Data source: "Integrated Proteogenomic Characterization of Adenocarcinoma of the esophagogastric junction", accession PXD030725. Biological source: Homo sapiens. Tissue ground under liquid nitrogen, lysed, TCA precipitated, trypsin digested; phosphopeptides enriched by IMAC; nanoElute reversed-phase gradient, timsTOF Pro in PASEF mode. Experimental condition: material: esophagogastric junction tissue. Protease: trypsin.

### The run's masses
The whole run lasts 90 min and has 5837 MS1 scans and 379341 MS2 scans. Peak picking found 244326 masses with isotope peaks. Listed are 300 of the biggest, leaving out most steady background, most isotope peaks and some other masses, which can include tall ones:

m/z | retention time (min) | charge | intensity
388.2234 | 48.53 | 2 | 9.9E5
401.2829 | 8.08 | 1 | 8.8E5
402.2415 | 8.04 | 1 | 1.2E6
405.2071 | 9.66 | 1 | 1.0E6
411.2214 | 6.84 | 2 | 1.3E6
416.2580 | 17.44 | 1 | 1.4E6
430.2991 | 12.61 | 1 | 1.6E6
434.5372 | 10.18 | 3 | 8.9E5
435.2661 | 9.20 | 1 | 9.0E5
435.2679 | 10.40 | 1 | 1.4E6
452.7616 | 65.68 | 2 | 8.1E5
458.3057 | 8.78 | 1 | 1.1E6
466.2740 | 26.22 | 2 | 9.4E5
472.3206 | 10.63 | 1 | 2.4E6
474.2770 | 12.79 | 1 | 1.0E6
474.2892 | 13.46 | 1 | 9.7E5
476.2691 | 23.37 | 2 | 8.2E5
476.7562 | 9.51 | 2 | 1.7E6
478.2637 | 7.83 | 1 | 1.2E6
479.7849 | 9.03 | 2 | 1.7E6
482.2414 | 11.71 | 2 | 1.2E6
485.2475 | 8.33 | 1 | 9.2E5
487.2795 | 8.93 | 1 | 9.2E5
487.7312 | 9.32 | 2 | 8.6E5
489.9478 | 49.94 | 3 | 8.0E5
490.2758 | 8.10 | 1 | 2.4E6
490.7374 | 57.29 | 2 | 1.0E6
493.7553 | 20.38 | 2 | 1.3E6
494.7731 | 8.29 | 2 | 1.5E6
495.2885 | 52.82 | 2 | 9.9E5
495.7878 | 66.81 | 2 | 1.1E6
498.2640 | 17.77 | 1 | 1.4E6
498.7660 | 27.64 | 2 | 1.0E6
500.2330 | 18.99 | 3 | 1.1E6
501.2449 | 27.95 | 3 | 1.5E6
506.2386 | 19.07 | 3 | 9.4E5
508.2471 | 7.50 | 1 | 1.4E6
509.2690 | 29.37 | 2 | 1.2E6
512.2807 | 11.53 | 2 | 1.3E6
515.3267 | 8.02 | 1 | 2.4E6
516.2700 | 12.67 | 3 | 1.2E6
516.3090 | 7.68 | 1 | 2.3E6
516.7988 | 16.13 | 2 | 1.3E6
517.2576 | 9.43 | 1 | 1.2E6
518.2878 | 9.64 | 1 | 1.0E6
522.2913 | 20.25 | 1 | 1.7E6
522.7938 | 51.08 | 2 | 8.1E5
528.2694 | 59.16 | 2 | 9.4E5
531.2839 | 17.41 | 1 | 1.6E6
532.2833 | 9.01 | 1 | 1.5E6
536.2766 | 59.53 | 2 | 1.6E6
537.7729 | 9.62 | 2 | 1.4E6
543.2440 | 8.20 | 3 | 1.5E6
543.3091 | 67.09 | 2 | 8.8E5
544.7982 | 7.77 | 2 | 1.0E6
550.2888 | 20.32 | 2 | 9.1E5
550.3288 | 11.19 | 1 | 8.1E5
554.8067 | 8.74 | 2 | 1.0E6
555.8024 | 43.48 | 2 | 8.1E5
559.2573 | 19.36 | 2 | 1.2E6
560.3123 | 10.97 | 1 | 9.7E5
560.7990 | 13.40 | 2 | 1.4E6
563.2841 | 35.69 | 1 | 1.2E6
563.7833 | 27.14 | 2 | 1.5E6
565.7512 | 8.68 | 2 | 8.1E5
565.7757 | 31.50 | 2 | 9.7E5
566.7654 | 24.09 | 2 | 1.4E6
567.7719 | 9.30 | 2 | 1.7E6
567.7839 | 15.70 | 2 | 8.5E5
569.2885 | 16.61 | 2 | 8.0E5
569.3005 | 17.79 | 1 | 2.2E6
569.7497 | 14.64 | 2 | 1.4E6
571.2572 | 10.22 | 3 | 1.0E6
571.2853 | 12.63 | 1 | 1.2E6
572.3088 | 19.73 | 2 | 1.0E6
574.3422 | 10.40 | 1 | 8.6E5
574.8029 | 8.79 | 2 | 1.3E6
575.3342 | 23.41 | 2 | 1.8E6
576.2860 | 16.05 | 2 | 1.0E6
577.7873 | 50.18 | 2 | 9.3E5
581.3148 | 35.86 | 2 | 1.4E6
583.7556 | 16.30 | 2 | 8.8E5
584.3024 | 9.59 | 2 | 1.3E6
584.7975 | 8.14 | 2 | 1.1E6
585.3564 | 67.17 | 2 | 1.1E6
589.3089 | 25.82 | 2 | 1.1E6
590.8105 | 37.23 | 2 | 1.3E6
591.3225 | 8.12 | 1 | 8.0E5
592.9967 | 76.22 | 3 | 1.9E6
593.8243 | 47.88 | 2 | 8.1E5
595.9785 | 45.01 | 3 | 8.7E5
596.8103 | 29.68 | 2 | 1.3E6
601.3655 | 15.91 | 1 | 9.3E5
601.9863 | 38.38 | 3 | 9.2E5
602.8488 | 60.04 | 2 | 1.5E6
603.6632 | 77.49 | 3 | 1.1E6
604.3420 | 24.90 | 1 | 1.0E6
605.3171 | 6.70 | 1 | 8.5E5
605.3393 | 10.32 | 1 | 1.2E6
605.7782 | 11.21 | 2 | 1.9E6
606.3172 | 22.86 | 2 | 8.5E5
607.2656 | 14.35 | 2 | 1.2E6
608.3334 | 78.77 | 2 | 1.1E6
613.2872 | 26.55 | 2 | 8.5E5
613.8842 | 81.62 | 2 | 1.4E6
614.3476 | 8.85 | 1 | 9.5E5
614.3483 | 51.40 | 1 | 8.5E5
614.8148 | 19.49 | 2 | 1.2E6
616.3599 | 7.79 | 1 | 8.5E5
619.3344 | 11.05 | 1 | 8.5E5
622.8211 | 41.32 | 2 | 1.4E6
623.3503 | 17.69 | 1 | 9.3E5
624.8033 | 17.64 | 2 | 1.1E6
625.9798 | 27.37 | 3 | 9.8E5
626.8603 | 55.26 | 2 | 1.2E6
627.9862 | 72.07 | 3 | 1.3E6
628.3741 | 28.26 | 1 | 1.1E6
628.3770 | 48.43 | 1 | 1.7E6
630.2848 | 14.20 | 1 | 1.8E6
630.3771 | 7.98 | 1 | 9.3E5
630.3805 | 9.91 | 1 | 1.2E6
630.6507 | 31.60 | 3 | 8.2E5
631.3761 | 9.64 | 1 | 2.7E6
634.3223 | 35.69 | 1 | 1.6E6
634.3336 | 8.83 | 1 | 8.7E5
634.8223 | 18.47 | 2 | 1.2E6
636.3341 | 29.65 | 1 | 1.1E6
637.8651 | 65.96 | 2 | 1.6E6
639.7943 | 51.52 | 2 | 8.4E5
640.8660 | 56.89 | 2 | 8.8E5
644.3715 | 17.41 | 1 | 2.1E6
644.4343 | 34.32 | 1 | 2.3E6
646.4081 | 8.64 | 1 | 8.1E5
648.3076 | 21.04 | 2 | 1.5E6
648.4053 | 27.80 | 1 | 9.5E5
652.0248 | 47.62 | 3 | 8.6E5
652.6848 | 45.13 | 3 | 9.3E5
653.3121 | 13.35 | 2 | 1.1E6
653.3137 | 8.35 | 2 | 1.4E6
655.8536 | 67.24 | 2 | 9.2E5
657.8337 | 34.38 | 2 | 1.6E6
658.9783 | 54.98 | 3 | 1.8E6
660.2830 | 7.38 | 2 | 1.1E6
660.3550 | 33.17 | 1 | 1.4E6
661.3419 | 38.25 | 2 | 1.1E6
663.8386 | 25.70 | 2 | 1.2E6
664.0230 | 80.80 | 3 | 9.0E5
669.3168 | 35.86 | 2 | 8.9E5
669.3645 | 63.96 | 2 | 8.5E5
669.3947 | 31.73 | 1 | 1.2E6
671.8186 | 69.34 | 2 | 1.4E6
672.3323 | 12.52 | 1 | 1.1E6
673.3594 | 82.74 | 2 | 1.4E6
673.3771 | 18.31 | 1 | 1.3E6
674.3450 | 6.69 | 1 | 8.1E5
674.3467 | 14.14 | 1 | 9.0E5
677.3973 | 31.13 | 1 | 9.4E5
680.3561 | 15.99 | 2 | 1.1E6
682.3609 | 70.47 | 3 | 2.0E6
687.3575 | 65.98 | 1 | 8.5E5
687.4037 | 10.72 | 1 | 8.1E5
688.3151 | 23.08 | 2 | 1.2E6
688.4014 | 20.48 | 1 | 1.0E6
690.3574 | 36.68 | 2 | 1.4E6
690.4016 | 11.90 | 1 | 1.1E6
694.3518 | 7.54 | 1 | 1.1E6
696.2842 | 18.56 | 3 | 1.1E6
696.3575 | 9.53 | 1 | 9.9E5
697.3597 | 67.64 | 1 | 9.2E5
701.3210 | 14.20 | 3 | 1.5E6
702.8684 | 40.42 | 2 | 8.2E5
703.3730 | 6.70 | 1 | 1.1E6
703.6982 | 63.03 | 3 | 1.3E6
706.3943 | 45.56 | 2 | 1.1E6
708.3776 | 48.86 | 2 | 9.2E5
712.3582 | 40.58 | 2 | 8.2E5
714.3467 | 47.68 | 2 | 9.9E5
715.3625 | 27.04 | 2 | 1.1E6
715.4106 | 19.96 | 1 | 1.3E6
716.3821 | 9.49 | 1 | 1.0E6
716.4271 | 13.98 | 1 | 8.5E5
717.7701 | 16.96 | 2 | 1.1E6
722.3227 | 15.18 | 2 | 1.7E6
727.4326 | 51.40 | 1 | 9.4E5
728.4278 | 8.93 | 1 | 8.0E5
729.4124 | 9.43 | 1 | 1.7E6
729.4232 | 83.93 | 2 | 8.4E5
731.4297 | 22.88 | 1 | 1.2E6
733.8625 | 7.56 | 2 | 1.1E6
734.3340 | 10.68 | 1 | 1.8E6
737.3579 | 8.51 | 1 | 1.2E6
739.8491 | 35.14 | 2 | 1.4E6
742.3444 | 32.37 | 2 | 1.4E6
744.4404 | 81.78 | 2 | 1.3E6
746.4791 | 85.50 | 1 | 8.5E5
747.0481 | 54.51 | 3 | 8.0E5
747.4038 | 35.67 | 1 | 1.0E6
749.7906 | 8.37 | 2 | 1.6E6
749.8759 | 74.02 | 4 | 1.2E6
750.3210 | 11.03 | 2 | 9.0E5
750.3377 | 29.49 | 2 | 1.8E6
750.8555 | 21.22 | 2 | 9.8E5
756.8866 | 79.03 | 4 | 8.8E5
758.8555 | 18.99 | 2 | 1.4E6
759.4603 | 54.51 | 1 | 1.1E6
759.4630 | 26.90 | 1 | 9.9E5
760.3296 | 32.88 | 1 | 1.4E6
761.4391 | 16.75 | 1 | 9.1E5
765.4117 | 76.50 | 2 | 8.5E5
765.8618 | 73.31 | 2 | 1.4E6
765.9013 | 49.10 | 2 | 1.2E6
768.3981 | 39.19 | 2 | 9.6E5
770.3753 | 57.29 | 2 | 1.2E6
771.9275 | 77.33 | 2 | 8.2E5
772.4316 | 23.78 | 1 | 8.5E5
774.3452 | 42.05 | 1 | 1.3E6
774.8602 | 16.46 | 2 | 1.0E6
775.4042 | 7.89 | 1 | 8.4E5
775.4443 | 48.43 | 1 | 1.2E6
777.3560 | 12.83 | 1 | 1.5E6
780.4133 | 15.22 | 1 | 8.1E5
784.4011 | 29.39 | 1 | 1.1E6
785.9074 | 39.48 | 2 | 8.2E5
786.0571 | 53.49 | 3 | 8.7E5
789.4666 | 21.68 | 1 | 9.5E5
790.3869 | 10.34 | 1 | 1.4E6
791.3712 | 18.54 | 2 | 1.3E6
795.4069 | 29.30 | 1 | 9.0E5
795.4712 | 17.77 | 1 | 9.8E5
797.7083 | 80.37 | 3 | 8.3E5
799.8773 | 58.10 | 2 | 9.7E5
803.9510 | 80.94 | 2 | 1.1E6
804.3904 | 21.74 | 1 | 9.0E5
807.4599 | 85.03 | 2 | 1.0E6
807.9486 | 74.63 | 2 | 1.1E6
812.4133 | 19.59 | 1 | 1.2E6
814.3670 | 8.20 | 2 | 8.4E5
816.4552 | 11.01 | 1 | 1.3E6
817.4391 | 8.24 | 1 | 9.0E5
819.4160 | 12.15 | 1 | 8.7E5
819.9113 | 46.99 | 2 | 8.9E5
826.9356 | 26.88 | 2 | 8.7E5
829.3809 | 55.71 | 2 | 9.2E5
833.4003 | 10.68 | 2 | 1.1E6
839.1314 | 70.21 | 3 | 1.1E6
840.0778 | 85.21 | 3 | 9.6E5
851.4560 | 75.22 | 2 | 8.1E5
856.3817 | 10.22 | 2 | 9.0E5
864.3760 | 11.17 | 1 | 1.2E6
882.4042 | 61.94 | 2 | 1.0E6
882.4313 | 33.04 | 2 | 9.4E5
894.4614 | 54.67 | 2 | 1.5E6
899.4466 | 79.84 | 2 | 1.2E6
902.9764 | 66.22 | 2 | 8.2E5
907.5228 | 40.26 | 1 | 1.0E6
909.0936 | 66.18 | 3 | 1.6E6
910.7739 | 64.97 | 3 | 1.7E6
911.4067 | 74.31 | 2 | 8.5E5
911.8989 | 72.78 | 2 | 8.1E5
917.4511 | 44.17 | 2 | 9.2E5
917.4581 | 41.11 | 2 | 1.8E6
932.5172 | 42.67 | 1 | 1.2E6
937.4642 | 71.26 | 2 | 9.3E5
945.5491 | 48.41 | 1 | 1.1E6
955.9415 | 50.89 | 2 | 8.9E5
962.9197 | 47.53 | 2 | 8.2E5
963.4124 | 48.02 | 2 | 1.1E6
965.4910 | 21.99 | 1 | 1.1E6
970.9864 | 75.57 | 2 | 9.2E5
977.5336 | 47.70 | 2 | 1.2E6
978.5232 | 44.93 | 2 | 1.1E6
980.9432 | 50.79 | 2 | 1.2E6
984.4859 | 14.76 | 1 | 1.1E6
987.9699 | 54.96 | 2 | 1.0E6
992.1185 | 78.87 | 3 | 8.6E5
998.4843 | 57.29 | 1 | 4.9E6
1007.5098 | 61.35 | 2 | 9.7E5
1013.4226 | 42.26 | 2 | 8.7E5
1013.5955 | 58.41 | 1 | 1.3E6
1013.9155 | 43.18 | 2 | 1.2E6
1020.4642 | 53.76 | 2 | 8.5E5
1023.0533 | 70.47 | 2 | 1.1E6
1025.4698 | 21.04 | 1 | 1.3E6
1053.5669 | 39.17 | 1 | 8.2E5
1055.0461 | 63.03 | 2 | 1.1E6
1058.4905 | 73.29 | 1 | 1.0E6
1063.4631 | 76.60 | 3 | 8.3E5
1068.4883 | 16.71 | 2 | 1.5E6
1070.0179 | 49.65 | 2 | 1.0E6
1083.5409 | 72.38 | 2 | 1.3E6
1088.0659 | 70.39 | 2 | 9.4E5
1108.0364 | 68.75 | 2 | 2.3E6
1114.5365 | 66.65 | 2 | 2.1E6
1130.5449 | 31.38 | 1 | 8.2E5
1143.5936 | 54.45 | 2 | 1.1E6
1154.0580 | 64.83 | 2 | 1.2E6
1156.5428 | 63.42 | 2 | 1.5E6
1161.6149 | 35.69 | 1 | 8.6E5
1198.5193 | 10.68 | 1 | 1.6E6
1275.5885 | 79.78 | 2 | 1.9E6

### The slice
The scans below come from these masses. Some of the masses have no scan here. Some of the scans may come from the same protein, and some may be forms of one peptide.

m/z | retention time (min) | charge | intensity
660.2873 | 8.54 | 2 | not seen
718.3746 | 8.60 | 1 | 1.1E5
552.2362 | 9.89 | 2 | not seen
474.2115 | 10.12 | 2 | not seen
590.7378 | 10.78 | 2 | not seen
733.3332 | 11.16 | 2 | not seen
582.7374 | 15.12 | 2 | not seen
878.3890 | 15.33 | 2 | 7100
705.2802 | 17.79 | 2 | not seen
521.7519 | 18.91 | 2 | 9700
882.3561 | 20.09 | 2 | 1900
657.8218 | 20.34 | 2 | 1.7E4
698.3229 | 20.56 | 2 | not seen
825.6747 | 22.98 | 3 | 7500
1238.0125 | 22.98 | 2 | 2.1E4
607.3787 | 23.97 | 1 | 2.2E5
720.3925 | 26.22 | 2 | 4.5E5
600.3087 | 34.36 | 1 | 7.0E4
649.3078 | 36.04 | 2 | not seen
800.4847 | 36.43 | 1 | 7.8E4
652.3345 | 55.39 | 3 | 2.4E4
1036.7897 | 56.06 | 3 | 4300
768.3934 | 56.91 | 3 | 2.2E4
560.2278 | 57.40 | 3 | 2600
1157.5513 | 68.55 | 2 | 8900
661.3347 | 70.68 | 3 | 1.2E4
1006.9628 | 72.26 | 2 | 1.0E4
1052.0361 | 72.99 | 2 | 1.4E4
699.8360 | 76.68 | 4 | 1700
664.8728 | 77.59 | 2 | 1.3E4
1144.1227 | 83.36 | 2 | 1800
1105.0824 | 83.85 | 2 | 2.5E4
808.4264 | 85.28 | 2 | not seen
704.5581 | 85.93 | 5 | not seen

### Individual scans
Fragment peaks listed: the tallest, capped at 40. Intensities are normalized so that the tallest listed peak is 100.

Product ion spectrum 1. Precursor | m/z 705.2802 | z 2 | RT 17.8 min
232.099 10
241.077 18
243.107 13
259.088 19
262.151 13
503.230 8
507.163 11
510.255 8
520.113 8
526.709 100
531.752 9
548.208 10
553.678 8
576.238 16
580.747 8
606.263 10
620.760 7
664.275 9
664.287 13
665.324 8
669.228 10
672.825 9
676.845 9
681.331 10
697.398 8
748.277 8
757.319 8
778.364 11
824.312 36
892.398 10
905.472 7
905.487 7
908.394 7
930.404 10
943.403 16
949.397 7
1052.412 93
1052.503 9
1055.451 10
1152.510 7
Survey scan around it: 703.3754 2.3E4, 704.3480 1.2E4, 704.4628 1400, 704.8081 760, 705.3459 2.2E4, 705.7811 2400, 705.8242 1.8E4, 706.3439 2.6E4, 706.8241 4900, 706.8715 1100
Proposed peptide: EEVPMC(+57.02)SDAESR, probability 90%
Protein: Constitutive coactivator of peroxisome proliferator-activated receptor gamma (FAM120B, Q96EK7)
Fragment assignments: 262.151 [y2] | 664.287 [y6] | 824.312 [y7] | 1052.412 [y9] | 526.709 [y9 2+] | 576.238 [y10 2+] | 259.088 [b2]

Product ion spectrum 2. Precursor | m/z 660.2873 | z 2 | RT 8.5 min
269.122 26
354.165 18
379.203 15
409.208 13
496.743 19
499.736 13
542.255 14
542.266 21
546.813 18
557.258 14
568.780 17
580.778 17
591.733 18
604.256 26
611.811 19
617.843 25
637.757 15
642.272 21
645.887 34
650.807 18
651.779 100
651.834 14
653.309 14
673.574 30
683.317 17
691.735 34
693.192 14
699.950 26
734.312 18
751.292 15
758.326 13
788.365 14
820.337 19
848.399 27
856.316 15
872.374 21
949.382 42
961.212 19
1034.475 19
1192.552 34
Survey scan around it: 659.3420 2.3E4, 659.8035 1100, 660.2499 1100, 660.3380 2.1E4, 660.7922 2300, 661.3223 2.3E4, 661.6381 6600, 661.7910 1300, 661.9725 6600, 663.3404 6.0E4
Proposed peptide: QEIMC(+57.02)TGHESK, probability 90%
Protein: Constitutive coactivator of peroxisome proliferator-activated receptor gamma (FAM120B, Q96EK7)
Fragment assignments: 557.258 [y5] | 949.382 [y8] | 820.337 [b7] | 354.165 [b3-NH3] | 651.779 [parent-NH3 2+]

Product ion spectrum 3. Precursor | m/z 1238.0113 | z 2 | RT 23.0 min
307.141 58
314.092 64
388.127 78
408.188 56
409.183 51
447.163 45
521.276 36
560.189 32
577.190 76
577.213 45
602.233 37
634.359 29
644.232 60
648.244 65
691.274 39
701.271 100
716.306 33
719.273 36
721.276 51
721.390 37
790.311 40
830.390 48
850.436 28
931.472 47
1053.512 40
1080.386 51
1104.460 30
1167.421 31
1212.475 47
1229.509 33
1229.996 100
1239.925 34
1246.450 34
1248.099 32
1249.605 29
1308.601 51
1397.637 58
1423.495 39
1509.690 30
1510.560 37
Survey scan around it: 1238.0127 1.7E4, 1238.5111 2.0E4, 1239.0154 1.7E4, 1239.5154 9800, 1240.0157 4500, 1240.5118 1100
Proposed peptide: GGSC(+57.02)SQAAC(+57.02)SNSAQGSDESLITC(+57.02)K, probability 99%
Protein: HLA class I histocompatibility antigen, C alpha chain (HLA-C, P10321)
Fragment assignments: 307.141 [y2] | 408.188 [y3] | 521.276 [y4] | 634.359 [y5] | 721.390 [y6] | 850.436 [y7] | 1308.601 [y12] | 1509.690 [y14] | 577.213 [b6] | 648.244 [b7] | 719.273 [b8] | 1080.386 [b11] | 1167.421 [b12] | 1510.560 [b16] | 701.271 [b8-H2O] | 1229.509 [parent-NH3 2+] | 447.163 [int(C(+57.02)SQA)]

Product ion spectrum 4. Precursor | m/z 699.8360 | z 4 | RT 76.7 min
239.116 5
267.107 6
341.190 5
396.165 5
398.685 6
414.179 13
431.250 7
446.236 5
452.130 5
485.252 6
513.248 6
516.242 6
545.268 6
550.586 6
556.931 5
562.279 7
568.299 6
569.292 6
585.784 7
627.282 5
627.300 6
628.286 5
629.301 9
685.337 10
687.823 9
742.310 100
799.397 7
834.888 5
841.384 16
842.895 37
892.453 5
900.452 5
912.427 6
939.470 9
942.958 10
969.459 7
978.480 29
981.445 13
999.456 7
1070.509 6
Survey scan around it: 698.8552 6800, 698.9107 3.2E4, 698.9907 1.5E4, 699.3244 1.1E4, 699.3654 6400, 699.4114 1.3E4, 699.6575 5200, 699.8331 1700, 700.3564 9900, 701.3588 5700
Proposed peptide: HEFVNDVASLWELSTEEEIHHFK, probability 99%
Protein: Non-receptor tyrosine-protein kinase TYK2 (TYK2, P29597)
Fragment assignments: 568.299 [y4] | 341.190 [y5 2+] | 939.470 [y7] | 685.337 [y11 2+] | 842.895 [y13 2+] | 562.279 [y13 3+] | 942.958 [y15 2+] | 978.480 [y16 2+] | 267.107 [b2] | 414.179 [b3] | 513.248 [b4] | 627.282 [b5] | 742.310 [b6] | 841.384 [b7] | 912.427 [b8] | 999.456 [b9] | 969.459 [y16-H2O 2+] | 396.165 [b3-H2O] | 981.445 [b9-H2O] | 239.116 [a2] | 485.252 [a4] | 516.242 [int(SLWE)]

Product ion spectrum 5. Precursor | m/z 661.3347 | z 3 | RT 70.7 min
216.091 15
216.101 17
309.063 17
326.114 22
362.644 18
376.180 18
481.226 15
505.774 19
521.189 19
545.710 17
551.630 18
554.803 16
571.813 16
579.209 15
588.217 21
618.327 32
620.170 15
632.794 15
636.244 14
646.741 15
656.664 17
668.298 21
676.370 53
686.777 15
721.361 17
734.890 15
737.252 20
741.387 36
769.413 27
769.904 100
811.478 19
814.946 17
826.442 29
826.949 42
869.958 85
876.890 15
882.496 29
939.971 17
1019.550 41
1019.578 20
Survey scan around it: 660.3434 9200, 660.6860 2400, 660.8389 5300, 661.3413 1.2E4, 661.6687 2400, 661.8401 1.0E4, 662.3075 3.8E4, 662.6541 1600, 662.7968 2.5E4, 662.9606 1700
Proposed peptide: NESLGMAFLHLC(+57.02)HLALR, probability 90%
Protein: Non-receptor tyrosine-protein kinase TYK2 (TYK2, P29597)
Fragment assignments: 769.413 [y6] | 882.496 [y7] | 1019.550 [y8] | 741.387 [y12 2+] | 769.904 [y13 2+] | 826.442 [y14 2+] | 869.958 [y15 2+] | 826.949 [y14 2+ isotope]

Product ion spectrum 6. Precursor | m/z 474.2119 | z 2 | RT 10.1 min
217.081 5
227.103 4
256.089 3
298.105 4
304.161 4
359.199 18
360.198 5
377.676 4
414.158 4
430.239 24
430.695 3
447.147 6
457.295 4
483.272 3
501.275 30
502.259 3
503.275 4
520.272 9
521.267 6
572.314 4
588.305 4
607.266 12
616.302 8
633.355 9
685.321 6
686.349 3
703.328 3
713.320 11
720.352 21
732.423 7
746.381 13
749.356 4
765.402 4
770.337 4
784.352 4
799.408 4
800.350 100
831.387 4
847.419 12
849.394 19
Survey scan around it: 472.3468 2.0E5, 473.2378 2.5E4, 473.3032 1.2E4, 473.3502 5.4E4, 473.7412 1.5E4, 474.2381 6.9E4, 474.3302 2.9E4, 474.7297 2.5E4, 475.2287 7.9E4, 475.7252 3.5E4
Proposed peptide: FD(-18.01)SDAASPR, probability 55%; alternatively FDS(-18.01)DAASPR, probability 30%
Localization is not certain.
Protein: HLA class I histocompatibility antigen, C alpha chain (HLA-C, P10321) (or a close relative)
Fragment assignments for the leading candidate: 359.199 [y3] | 430.239 [y4] | 501.275 [y5] | 616.302 [y6] | 703.328 [y7] | 800.350 [y8] | 447.147 [b4] | 483.272 [y5-H2O] | 685.321 [y7-H2O]

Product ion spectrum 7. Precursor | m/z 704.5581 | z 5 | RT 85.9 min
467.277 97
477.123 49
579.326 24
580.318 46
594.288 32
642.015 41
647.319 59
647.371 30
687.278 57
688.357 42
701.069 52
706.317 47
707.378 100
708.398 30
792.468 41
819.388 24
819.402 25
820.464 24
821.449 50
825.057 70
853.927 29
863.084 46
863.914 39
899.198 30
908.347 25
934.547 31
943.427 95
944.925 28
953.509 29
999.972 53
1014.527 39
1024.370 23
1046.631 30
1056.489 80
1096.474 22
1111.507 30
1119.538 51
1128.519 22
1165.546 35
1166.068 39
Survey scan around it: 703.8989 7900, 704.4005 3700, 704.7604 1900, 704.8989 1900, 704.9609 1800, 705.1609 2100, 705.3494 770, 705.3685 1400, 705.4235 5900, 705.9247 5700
Proposed peptide: HSIGLAQLLLFAQQIC(+57.02)EGMAYLHAQHYIHR, probability 60%
Protein: Non-receptor tyrosine-protein kinase TYK2 (TYK2, P29597), if the peptide is right
Fragment assignments: 943.427 [y15 2+] | 999.972 [y16 2+] | 825.057 [y20 3+] | 579.326 [b6] | 707.378 [b7] | 820.464 [b8] | 467.277 [b9 2+] | 1046.631 [b10] | 792.468 [a8]

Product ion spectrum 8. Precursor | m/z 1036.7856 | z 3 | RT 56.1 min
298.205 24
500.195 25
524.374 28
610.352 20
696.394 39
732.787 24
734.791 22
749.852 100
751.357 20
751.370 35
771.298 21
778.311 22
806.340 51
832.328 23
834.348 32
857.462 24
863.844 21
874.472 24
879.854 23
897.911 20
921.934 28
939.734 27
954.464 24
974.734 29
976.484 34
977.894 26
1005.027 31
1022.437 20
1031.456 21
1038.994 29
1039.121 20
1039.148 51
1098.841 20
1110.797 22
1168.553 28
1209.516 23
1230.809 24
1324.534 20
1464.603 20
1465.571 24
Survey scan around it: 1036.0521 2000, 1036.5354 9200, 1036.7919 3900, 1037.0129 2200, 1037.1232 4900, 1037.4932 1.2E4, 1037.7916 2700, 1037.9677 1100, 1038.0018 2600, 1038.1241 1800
Proposed peptide: VVVPATEEEAEVDEFPTDGEMSAQEEDR, probability 60%
Protein: Pescadillo homolog (PES1, O00541), if the peptide is right
Fragment assignments: 834.348 [y7] | 1464.603 [y13] | 732.787 [y13 2+] | 806.340 [y14 2+] | 977.894 [y17 2+] | 298.205 [b3] | 696.394 [b7] | 954.464 [b9]

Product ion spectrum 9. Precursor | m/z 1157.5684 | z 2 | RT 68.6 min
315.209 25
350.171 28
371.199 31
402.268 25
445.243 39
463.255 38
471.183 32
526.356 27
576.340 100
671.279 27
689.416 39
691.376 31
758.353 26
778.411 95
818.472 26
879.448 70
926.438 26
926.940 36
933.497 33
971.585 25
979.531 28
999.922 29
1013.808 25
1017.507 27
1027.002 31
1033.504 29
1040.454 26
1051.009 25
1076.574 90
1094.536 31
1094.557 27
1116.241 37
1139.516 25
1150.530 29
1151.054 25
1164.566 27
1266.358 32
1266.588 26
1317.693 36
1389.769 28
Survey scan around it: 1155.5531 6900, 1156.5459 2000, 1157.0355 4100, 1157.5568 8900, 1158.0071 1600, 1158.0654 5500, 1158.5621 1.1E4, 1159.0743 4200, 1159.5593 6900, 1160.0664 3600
Proposed peptide: VYSLLLEDC(+57.02)QDVTSTC(+57.02)LAVK, probability 90%
Protein: Constitutive coactivator of peroxisome proliferator-activated receptor gamma (FAM120B, Q96EK7)
Fragment assignments: 691.376 [y6] | 778.411 [y7] | 879.448 [y8] | 926.438 [y16 2+] | 350.171 [b3] | 463.255 [b4] | 576.340 [b5] | 689.416 [b6] | 818.472 [b7] | 933.497 [b8] | 1017.507 [y18-H2O 2+] | 445.243 [b4-H2O] | 926.940 [y16 2+ isotope]

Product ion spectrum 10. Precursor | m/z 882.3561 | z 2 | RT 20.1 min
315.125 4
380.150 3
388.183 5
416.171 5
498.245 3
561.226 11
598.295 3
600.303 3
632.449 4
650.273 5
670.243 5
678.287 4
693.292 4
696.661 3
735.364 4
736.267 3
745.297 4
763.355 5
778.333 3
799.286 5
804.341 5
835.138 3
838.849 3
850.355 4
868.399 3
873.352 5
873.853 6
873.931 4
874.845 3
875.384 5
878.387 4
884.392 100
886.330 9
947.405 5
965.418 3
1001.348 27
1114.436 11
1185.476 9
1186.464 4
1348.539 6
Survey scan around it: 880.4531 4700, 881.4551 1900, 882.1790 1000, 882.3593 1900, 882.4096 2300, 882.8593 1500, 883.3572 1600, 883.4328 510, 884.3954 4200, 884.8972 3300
Proposed peptide: AGEGTYALDSESC(+57.02)M(+15.99)EK, probability 99%
Protein: Pescadillo homolog (PES1, O00541)
Fragment assignments: 670.243 [y5] | 799.286 [y6] | 886.330 [y7] | 1001.348 [y8] | 1114.436 [y9] | 1185.476 [y10] | 1348.539 [y11] | 315.125 [b4] | 416.171 [b5] | 650.273 [b7] | 763.355 [b8] | 878.387 [b9] | 965.418 [b10] | 745.297 [y13-NH3 2+] | 561.226 [b6-H2O] | 947.405 [b10-H2O] | 388.183 [a5] | 735.364 [a8] | 850.355 [parent-CH4SO 2+] | 873.352 [parent-H2O 2+] | 873.853 [parent-NH3 2+]

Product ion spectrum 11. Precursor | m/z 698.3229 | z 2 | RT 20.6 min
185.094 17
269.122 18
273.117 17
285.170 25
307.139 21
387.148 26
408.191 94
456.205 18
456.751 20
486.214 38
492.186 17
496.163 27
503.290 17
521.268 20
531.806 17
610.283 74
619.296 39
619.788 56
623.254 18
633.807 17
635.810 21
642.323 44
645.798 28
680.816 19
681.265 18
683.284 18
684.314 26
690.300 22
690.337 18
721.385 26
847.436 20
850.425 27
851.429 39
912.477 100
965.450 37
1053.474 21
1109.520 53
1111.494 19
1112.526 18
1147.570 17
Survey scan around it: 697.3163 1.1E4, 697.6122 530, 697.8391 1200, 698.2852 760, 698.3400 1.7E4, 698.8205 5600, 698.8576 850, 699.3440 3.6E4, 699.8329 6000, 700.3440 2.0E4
Against scan 3, this peptide measures about 1079.38 Da lighter. The peaks in common include that scan's y2, y3, y4, y6 and y7.
Proposed peptide: SAQGSDESLITC(+57.02)K, probability 99%
Protein: HLA class I histocompatibility antigen, C alpha chain (HLA-C, P10321)
Fragment assignments: 307.139 [y2] | 408.191 [y3] | 521.268 [y4] | 721.385 [y6] | 850.425 [y7] | 965.450 [y8] | 1109.520 [y10] | 619.296 [y11 2+] | 610.283 [y11-H2O 2+] | 645.798 [y12-H2O 2+] | 269.122 [b3-H2O] | 273.117 [int(QGS)]

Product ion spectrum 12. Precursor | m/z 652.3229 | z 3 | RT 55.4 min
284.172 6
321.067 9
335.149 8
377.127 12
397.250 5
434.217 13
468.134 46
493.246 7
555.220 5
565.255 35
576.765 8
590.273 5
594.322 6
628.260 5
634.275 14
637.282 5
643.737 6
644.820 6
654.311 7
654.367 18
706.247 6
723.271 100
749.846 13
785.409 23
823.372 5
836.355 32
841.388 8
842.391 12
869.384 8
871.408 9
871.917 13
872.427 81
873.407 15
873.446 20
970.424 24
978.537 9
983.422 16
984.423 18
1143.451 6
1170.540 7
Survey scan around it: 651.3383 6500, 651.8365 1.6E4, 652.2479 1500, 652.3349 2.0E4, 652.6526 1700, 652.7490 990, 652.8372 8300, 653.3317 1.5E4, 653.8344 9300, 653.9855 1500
Proposed peptide: TLELHSC(+57.02)EISMAWLHK, probability 99%
Protein: F-box/LRR-repeat protein 12 (FBXL12, Q9NXK8)
Fragment assignments: 284.172 [y2] | 397.250 [y3] | 654.367 [y5] | 785.409 [y6] | 749.846 [y12 2+] | 594.322 [b5] | 841.388 [b7] | 970.424 [b8] | 1170.540 [b10] | 823.372 [b7-H2O] | 576.765 [b10-H2O 2+]

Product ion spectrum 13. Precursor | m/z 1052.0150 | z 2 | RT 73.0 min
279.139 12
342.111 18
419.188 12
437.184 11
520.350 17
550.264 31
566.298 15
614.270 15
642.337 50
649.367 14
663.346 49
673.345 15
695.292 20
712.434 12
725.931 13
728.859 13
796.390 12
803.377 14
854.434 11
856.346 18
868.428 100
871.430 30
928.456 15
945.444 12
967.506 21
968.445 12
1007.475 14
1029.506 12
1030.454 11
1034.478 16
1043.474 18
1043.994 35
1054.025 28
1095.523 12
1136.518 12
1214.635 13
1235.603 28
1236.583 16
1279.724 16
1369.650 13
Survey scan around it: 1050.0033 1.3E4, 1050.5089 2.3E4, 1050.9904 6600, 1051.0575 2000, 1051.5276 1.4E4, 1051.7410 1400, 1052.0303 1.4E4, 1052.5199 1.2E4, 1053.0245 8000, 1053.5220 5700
Proposed peptide: YLC(+57.02)LLASDAEVPEPC(+57.02)LPR, probability 90%
Protein: DNA-directed RNA polymerase, mitochondrial (POLRMT, O00411)
Fragment assignments: 642.337 [y5] | 868.428 [y7] | 967.506 [y8] | 1369.650 [y12] | 437.184 [b3] | 550.264 [b4] | 663.346 [b5] | 1007.475 [b9] | 1136.518 [b10] | 1235.603 [b11]

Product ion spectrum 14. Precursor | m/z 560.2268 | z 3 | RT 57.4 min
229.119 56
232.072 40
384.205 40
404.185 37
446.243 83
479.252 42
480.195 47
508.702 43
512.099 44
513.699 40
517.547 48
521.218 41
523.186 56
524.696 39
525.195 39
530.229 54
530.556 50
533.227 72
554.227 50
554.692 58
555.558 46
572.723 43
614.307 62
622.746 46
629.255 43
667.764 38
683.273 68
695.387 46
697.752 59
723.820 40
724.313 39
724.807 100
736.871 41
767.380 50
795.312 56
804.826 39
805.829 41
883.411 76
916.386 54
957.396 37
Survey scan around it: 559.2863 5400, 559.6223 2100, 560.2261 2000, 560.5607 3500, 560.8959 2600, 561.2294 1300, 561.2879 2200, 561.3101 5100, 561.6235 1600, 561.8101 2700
Proposed peptide: no confident match

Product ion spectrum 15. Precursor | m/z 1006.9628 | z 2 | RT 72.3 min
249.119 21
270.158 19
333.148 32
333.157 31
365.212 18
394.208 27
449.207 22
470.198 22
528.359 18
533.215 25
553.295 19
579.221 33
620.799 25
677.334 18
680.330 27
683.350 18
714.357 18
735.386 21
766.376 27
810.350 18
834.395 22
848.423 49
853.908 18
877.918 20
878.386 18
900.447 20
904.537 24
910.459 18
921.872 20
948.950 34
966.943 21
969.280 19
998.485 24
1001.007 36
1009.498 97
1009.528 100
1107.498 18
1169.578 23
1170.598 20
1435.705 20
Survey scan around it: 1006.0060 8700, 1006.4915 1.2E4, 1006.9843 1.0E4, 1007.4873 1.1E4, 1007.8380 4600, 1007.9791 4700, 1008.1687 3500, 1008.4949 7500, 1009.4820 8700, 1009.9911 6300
Proposed peptide: YPGC(+57.02)TPTIVVDAMC(+57.02)C(+57.02)LR, probability 60%
Protein: Constitutive coactivator of peroxisome proliferator-activated receptor gamma (FAM120B, Q96EK7), if the peptide is right
Fragment assignments: 810.350 [y6] | 579.221 [b5]

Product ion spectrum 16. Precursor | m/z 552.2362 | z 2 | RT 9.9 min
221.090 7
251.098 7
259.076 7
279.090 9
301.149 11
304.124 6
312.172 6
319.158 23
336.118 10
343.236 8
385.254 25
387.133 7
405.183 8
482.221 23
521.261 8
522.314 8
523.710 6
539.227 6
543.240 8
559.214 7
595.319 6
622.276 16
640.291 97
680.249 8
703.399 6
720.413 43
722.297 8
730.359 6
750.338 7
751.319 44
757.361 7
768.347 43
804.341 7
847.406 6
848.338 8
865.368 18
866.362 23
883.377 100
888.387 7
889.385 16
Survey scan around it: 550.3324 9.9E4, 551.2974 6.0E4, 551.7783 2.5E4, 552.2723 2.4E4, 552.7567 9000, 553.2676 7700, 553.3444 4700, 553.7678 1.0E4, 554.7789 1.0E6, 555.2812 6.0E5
Proposed peptide: GYDQSAYDGK, probability 99%
Protein: HLA class I histocompatibility antigen, C alpha chain (HLA-C, P10321)
Fragment assignments: 319.158 [y3] | 482.221 [y4] | 640.291 [y6] | 768.347 [y7] | 883.377 [y8] | 221.090 [b2] | 336.118 [b3] | 301.149 [y3-H2O] | 622.276 [y6-H2O] | 750.338 [y7-H2O] | 751.319 [y7-NH3] | 865.368 [y8-H2O]

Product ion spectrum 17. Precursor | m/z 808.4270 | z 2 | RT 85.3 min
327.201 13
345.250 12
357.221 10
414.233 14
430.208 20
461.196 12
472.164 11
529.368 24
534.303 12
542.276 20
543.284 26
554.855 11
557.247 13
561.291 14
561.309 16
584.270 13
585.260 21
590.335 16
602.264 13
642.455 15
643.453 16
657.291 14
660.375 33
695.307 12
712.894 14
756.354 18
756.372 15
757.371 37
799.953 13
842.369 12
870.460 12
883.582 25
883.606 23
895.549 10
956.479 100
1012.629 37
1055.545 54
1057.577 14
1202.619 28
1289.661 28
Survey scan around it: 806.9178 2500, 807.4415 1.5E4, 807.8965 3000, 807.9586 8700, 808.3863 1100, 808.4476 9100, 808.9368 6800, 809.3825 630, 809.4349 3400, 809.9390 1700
Proposed peptide: AAALSFVSLVDGYFR, probability 99%
Protein: Non-receptor tyrosine-protein kinase TYK2 (TYK2, P29597)
Fragment assignments: 542.276 [y4] | 657.291 [y5] | 756.372 [y6] | 956.479 [y8] | 1055.545 [y9] | 1202.619 [y10] | 1289.661 [y11] | 327.201 [b4] | 414.233 [b5] | 561.309 [b6] | 660.375 [b7] | 543.284 [b6-H2O]

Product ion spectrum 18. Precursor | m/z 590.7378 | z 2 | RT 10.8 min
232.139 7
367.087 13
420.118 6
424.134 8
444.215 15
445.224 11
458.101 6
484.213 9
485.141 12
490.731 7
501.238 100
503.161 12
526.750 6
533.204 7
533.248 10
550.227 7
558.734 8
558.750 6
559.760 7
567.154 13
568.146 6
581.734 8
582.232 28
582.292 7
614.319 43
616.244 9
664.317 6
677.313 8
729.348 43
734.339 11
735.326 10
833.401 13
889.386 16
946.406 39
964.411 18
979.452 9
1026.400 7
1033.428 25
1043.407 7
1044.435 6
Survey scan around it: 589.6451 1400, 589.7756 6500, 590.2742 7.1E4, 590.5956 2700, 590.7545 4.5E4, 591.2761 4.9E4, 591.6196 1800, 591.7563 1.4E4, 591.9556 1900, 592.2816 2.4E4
Proposed peptide: M(+15.99)SGC(+57.02)DLGPDGR, probability 99%
Protein: HLA class I histocompatibility antigen, C alpha chain (HLA-C, P10321)
Fragment assignments: 232.139 [y2] | 444.215 [y4] | 501.238 [y5] | 614.319 [y6] | 729.348 [y7] | 889.386 [y8] | 946.406 [y9] | 1033.428 [y10] | 567.154 [b5] | 484.213 [y5-NH3] | 558.734 [parent-CH4SO 2+] | 581.734 [parent-H2O 2+] | 582.232 [parent-NH3 2+] | 420.118 [int(SGC(+57.02)D)]

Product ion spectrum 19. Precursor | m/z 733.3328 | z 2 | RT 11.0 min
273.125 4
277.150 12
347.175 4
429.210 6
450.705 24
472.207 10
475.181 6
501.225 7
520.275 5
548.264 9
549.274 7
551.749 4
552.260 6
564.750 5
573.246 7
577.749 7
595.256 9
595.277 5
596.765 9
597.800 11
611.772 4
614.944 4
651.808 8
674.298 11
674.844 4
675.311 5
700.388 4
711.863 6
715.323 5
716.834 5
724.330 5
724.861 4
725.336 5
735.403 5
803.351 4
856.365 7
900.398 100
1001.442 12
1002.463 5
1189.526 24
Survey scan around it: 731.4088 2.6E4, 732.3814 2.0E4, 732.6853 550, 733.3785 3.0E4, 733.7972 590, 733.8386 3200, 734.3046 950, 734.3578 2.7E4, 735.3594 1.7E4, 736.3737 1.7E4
Proposed peptide: YLSTTPETTHC(+57.02)R, probability 99%
Protein: Zinc finger and BTB domain-containing protein 20 (ZBTB20, Q9HC78)
Fragment assignments: 472.207 [y3] | 573.246 [y4] | 674.298 [y5] | 803.351 [y6] | 900.398 [y7] | 450.705 [y7 2+] | 1001.442 [y8] | 501.225 [y8 2+] | 551.749 [y9 2+] | 1189.526 [y10] | 651.808 [y11 2+] | 277.150 [b2] | 548.264 [b5-H2O] | 724.330 [parent-H2O 2+]

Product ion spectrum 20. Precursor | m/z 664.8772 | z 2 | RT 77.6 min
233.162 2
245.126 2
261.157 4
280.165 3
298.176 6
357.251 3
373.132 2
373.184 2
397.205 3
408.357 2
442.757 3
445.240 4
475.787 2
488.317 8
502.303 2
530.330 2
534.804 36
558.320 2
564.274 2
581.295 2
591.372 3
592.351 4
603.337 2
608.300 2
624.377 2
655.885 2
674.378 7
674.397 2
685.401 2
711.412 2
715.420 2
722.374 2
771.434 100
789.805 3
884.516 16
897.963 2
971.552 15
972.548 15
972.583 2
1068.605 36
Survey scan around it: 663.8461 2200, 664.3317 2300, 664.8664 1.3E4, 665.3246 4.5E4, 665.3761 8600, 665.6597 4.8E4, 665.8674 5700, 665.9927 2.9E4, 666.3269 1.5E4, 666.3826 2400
Proposed peptide: FLPSLPADLLSR, probability 99%
Protein: Testis-expressed protein 10 (TEX10, Q9NXF1)
Fragment assignments: 488.317 [y4] | 603.337 [y5] | 674.378 [y6] | 771.434 [y7] | 884.516 [y8] | 442.757 [y8 2+] | 971.552 [y9] | 1068.605 [y10] | 534.804 [y10 2+] | 261.157 [b2] | 445.240 [b4] | 558.320 [b5] | 245.126 [y2-NH3] | 233.162 [a2] | 530.330 [a5] | 655.885 [parent-H2O 2+] | 280.165 [int(LPS-H2O)] | 298.176 [int(LPS)] | 397.205 [int(LPAD)] | 972.548 [y9 isotope]

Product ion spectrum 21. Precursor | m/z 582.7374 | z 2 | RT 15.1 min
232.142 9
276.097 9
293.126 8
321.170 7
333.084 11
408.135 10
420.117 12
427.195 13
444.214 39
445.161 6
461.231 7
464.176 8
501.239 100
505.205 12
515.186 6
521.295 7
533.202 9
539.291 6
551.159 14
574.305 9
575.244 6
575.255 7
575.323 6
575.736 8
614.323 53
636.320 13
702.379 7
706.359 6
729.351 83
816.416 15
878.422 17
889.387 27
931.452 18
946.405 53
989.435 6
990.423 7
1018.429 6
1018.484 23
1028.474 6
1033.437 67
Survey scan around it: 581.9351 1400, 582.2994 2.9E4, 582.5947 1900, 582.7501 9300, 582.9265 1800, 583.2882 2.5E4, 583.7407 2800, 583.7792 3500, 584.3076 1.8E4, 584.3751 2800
Relative to scan 18, the neutral mass is about 16.00 Da lighter. The peaks in common include that scan's y2, y4, y5, y6, y7, y8, y9 and y10. Moved by the same mass: scan 18's b5 to 551.159.
Proposed peptide: MSGC(+57.02)DLGPDGR, probability 99%
Protein: HLA class I histocompatibility antigen, C alpha chain (HLA-C, P10321)
Fragment assignments: 232.142 [y2] | 444.214 [y4] | 501.239 [y5] | 614.323 [y6] | 729.351 [y7] | 889.387 [y8] | 946.405 [y9] | 1033.437 [y10] | 276.097 [b3] | 551.159 [b5] | 427.195 [y4-NH3] | 333.084 [int(GC(+57.02)D)] | 420.117 [int(SGC(+57.02)D)]

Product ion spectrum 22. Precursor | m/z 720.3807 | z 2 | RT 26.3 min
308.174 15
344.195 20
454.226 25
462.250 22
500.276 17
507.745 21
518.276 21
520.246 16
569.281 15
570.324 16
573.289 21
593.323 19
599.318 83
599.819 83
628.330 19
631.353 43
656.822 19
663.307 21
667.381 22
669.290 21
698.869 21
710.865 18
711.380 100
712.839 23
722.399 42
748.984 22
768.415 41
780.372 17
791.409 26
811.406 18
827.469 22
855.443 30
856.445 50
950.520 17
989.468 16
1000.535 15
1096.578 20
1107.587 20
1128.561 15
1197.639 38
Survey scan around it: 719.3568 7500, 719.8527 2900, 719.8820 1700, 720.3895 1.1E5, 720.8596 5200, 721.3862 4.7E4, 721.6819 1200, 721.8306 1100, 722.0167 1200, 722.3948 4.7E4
Proposed peptide: EITQLSHLGQGTR, probability 99%
Protein: Non-receptor tyrosine-protein kinase TYK2 (TYK2, P29597)
Fragment assignments: 518.276 [y5] | 631.353 [y6] | 768.415 [y7] | 855.443 [y8] | 1096.578 [y10] | 1197.639 [y11] | 599.318 [y11 2+] | 1107.587 [b10] | 950.520 [y9-H2O] | 454.226 [b4-H2O] | 791.409 [b7-H2O] | 711.380 [parent-H2O 2+] | 308.174 [int(HLG)] | 599.819 [y11 2+ isotope]

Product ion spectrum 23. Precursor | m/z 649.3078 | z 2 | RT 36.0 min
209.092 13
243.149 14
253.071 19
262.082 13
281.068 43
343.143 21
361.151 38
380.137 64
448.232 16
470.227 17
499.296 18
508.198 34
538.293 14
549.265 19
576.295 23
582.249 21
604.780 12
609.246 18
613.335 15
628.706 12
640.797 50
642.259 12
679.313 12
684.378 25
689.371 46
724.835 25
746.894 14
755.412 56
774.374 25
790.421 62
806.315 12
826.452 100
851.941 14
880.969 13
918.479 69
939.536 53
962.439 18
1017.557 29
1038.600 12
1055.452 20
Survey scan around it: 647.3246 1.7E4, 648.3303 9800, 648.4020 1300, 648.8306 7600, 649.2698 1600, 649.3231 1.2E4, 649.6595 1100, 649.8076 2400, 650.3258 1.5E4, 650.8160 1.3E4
Proposed peptide: C(+39.99)HVQTIQLC(+57.02)R, probability 75%
Protein: Pescadillo homolog (PES1, O00541), if the peptide is right
Fragment assignments: 448.232 [y3] | 576.295 [y4] | 689.371 [y5] | 790.421 [y6] | 918.479 [y7] | 1017.557 [y8] | 281.068 [b2] | 380.137 [b3] | 508.198 [b4] | 609.246 [b5] | 253.071 [a2] | 640.797 [parent-NH3 2+]

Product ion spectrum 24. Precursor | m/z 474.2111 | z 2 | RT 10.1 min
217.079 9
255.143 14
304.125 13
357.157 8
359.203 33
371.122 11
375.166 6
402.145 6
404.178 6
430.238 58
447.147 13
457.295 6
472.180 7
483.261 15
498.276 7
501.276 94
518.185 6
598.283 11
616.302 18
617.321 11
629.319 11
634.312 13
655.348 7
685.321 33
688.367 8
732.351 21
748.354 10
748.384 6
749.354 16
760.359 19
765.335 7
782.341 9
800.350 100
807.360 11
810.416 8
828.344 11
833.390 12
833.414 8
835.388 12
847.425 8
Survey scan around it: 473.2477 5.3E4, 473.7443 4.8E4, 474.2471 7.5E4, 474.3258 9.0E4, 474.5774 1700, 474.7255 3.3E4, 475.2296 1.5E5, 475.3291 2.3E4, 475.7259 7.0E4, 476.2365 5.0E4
Proposed peptide: FDS(-18.01)DAASPR, probability 70%; alternatively FDSD(-18.01)AASPR, probability 15%; alternatively FD(-18.01)SDAASPR, probability 5%
Localization is not certain.
Protein: HLA class I histocompatibility antigen, C alpha chain (HLA-C, P10321) (or a close relative)
Fragment assignments for the leading candidate: 359.203 [y3] | 430.238 [y4] | 501.276 [y5] | 616.302 [y6] | 685.321 [y7] | 800.350 [y8] | 447.147 [b4] | 518.185 [b5] | 255.143 [y2-NH3] | 483.261 [y5-H2O] | 598.283 [y6-H2O] | 782.341 [y8-H2O] | 304.125 [a3]

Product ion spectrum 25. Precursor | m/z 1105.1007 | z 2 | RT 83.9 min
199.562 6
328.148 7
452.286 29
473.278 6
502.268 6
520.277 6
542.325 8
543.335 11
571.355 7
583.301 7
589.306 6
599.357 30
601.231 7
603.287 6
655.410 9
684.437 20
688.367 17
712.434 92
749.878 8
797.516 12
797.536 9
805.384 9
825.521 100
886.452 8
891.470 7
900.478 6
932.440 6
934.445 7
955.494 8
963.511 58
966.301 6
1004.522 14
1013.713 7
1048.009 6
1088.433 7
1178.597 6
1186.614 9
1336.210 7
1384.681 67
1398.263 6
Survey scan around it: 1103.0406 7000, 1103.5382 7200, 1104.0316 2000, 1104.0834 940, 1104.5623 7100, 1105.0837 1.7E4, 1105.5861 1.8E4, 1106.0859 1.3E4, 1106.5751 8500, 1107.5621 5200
Proposed peptide: KLNIKDLLSQMHHYNAGVK, probability 60%
Protein: Testis-expressed protein 10 (TEX10, Q9NXF1), if the peptide is right
Fragment assignments: 1384.681 [y12] | 712.434 [b6] | 825.521 [b7] | 452.286 [b4-NH3] | 684.437 [a6]

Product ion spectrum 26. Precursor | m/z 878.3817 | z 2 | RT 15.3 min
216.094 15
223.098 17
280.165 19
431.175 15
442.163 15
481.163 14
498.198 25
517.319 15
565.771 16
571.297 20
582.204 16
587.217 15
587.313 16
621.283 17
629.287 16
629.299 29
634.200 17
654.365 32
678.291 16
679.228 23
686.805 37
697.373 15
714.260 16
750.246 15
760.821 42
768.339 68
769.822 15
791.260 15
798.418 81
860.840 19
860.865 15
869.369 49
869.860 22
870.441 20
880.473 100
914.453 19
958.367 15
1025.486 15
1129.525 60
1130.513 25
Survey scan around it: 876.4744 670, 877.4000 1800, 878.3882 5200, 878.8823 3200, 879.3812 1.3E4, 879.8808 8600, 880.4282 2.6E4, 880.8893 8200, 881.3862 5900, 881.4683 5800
Proposed peptide: GYYNQ(+0.98)SEDGSHTLQR, probability 55%; alternatively GYYN(+0.98)QSEDGSHTLQR, probability 45%
Localization is not certain.
Protein: HLA class I histocompatibility antigen, C alpha chain (HLA-C, P10321)
Fragment assignments for the leading candidate: 654.365 [y5] | 798.418 [y7] | 1129.525 [y10] | 686.805 [y12 2+] | 768.339 [y13 2+] | 498.198 [b4] | 714.260 [b6] | 678.291 [y12-NH3 2+] | 481.163 [b4-NH3] | 869.369 [parent-H2O 2+] | 869.860 [parent-NH3 2+]

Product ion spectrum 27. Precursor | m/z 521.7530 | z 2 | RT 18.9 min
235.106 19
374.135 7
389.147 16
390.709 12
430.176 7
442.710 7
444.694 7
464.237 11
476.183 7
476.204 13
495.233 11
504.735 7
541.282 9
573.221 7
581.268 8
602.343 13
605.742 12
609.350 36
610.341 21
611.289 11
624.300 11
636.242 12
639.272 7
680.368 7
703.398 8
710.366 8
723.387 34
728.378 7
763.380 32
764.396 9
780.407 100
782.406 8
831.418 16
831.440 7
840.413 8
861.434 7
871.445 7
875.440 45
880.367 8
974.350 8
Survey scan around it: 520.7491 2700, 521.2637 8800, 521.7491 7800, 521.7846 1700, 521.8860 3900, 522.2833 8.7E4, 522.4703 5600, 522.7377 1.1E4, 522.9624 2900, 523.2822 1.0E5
Proposed peptide: DFGNSPLHR, probability 99%
Protein: Polypyrimidine tract-binding protein 2 (PTBP2, Q9UKA9)
Fragment assignments: 609.350 [y5] | 723.387 [y6] | 780.407 [y7] | 390.709 [y7 2+] | 464.237 [y8 2+] | 763.380 [y7-NH3] | 235.106 [a2]

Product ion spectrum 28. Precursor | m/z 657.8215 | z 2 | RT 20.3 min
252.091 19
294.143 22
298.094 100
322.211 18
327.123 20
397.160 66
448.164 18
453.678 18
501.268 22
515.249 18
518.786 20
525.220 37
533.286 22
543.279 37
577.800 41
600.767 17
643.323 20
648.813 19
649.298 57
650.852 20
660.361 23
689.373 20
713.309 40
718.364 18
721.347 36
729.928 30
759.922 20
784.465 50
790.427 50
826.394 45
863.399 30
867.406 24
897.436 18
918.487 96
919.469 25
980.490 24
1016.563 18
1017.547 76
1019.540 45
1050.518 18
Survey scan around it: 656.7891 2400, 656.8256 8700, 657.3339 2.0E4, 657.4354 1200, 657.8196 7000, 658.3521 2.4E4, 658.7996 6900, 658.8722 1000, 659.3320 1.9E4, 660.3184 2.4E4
Proposed peptide: C(+57.02)HVQTIQLC(+57.02)R, probability 99%
Protein: Pescadillo homolog (PES1, O00541)
Fragment assignments: 689.373 [y5] | 790.427 [y6] | 918.487 [y7] | 1017.547 [y8] | 577.800 [y9 2+] | 298.094 [b2] | 397.160 [b3] | 525.220 [b4] | 867.406 [b7] | 980.490 [b8] | 721.347 [b6-H2O] | 648.813 [parent-H2O 2+] | 649.298 [parent-NH3 2+]

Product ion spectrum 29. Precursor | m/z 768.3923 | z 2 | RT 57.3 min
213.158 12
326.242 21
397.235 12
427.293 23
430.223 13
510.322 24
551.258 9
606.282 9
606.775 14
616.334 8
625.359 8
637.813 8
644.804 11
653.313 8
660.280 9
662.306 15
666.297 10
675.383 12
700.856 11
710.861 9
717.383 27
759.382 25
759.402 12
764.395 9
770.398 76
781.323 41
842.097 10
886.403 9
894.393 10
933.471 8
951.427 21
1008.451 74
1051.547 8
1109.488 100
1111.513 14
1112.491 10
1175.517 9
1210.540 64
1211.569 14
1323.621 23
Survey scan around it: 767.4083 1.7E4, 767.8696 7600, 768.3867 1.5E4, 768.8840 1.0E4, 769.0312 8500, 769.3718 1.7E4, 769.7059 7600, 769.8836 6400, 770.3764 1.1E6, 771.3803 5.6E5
Proposed peptide: VLIM(+15.99)GEALDLGTC(+57.02)K, probability 60%
Protein: Protein MCM10 homolog (MCM10, Q7L590), if the peptide is right
Fragment assignments: 1210.540 [y11] | 1323.621 [y12] | 213.158 [b2] | 326.242 [b3] | 653.313 [y12-H2O 2+] | 759.382 [parent-H2O 2+]

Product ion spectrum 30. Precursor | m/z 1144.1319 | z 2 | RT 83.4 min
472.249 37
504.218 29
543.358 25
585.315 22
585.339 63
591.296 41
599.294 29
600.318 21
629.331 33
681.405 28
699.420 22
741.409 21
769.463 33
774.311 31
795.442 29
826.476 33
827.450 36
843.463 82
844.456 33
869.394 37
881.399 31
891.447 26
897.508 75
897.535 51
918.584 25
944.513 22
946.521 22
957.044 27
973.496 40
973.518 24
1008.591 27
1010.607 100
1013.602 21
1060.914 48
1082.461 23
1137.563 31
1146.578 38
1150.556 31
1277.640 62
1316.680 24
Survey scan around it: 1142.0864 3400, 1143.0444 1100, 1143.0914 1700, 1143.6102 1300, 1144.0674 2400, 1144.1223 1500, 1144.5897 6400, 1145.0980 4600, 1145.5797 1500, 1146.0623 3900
Proposed peptide: MLLQVLQALPAQGESFTTLAR, probability 55%
Protein: DNA-directed RNA polymerase, mitochondrial (POLRMT, O00411), if the peptide is right
Fragment assignments: 795.442 [y7] | 1277.640 [y12] | 585.339 [b5] | 826.476 [b7] | 897.535 [b8] | 1010.607 [b9] | 843.463 [y16-NH3 2+] | 681.405 [b6-NH3]

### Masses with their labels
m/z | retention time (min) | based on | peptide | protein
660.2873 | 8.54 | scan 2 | QEIMC(+57.02)TGHESK | FAM120B
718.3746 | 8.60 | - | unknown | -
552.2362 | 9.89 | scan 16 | GYDQSAYDGK | HLA-C
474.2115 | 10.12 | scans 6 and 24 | FDS(-18.01)DAASPR (site uncertain) | HLA-C (or a close relative)
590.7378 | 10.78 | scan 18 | M(+15.99)SGC(+57.02)DLGPDGR | HLA-C
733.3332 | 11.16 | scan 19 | YLSTTPETTHC(+57.02)R | ZBTB20
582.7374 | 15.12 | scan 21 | MSGC(+57.02)DLGPDGR | HLA-C
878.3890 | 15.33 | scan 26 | GYYNQ(+0.98)SEDGSHTLQR (site uncertain) | HLA-C
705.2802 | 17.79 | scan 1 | EEVPMC(+57.02)SDAESR | FAM120B
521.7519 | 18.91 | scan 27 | DFGNSPLHR | PTBP2
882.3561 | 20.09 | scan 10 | AGEGTYALDSESC(+57.02)M(+15.99)EK | PES1
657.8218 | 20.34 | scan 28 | C(+57.02)HVQTIQLC(+57.02)R | PES1
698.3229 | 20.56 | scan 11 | SAQGSDESLITC(+57.02)K | HLA-C
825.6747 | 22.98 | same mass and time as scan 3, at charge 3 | GGSC(+57.02)SQAAC(+57.02)SNSAQGSDESLITC(+57.02)K | HLA-C
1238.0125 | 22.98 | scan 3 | GGSC(+57.02)SQAAC(+57.02)SNSAQGSDESLITC(+57.02)K | HLA-C
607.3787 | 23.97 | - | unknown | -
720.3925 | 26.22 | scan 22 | EITQLSHLGQGTR | TYK2
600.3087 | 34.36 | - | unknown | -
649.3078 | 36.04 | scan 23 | C(+39.99)HVQTIQLC(+57.02)R (uncertain) | PES1, if the peptide is right
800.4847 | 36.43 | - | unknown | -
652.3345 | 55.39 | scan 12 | TLELHSC(+57.02)EISMAWLHK | FBXL12
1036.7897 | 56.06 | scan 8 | VVVPATEEEAEVDEFPTDGEMSAQEEDR (uncertain) | PES1, if the peptide is right
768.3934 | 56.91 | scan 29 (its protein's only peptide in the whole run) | VLIM(+15.99)GEALDLGTC(+57.02)K (uncertain) | MCM10, if the peptide is right (rests on one peptide)
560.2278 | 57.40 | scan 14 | unknown | -
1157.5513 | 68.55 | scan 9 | VYSLLLEDC(+57.02)QDVTSTC(+57.02)LAVK | FAM120B
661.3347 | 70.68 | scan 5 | NESLGMAFLHLC(+57.02)HLALR | TYK2
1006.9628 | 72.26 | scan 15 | YPGC(+57.02)TPTIVVDAMC(+57.02)C(+57.02)LR (uncertain) | FAM120B, if the peptide is right
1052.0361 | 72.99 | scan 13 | YLC(+57.02)LLASDAEVPEPC(+57.02)LPR | POLRMT
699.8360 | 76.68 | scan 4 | HEFVNDVASLWELSTEEEIHHFK | TYK2
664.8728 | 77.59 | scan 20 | FLPSLPADLLSR | TEX10
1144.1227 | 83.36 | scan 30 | MLLQVLQALPAQGESFTTLAR (uncertain) | POLRMT, if the peptide is right
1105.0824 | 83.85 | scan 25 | KLNIKDLLSQMHHYNAGVK (uncertain) | TEX10, if the peptide is right
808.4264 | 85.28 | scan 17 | AAALSFVSLVDGYFR | TYK2
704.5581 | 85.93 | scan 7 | HSIGLAQLLLFAQQIC(+57.02)EGMAYLHAQHYIHR (uncertain) | TYK2, if the peptide is right

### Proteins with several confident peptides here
- Scans 1, 2 and 9: 3 peptides of Constitutive coactivator of peroxisome proliferator-activated receptor gamma (FAM120B, Q96EK7). These scans cover residues 339-350, 495-505 and 629-648 of its 910 residues. Scan 15 may belong here too.
- Scans 3, 6, 11, 16, 18, 21, 24 and 26: 6 peptides of HLA class I histocompatibility antigen, C alpha chain (HLA-C, P10321). These scans cover residues 60-68, 107-132, 136-145 and 342-365 of its 366 residues. 1 of the peptides could also come from a close relative.
- Scans 4, 5, 17 and 22: 4 peptides of Non-receptor tyrosine-protein kinase TYK2 (TYK2, P29597). These scans cover residues 158-197, 411-425 and 588-600 of its 1187 residues. Scan 7 may belong here too.
- Scans 10 and 28: 2 peptides of Pescadillo homolog (PES1, O00541). These scans cover residues 153-162 and 260-275 of its 588 residues. Scans 8 and 23 may belong here too.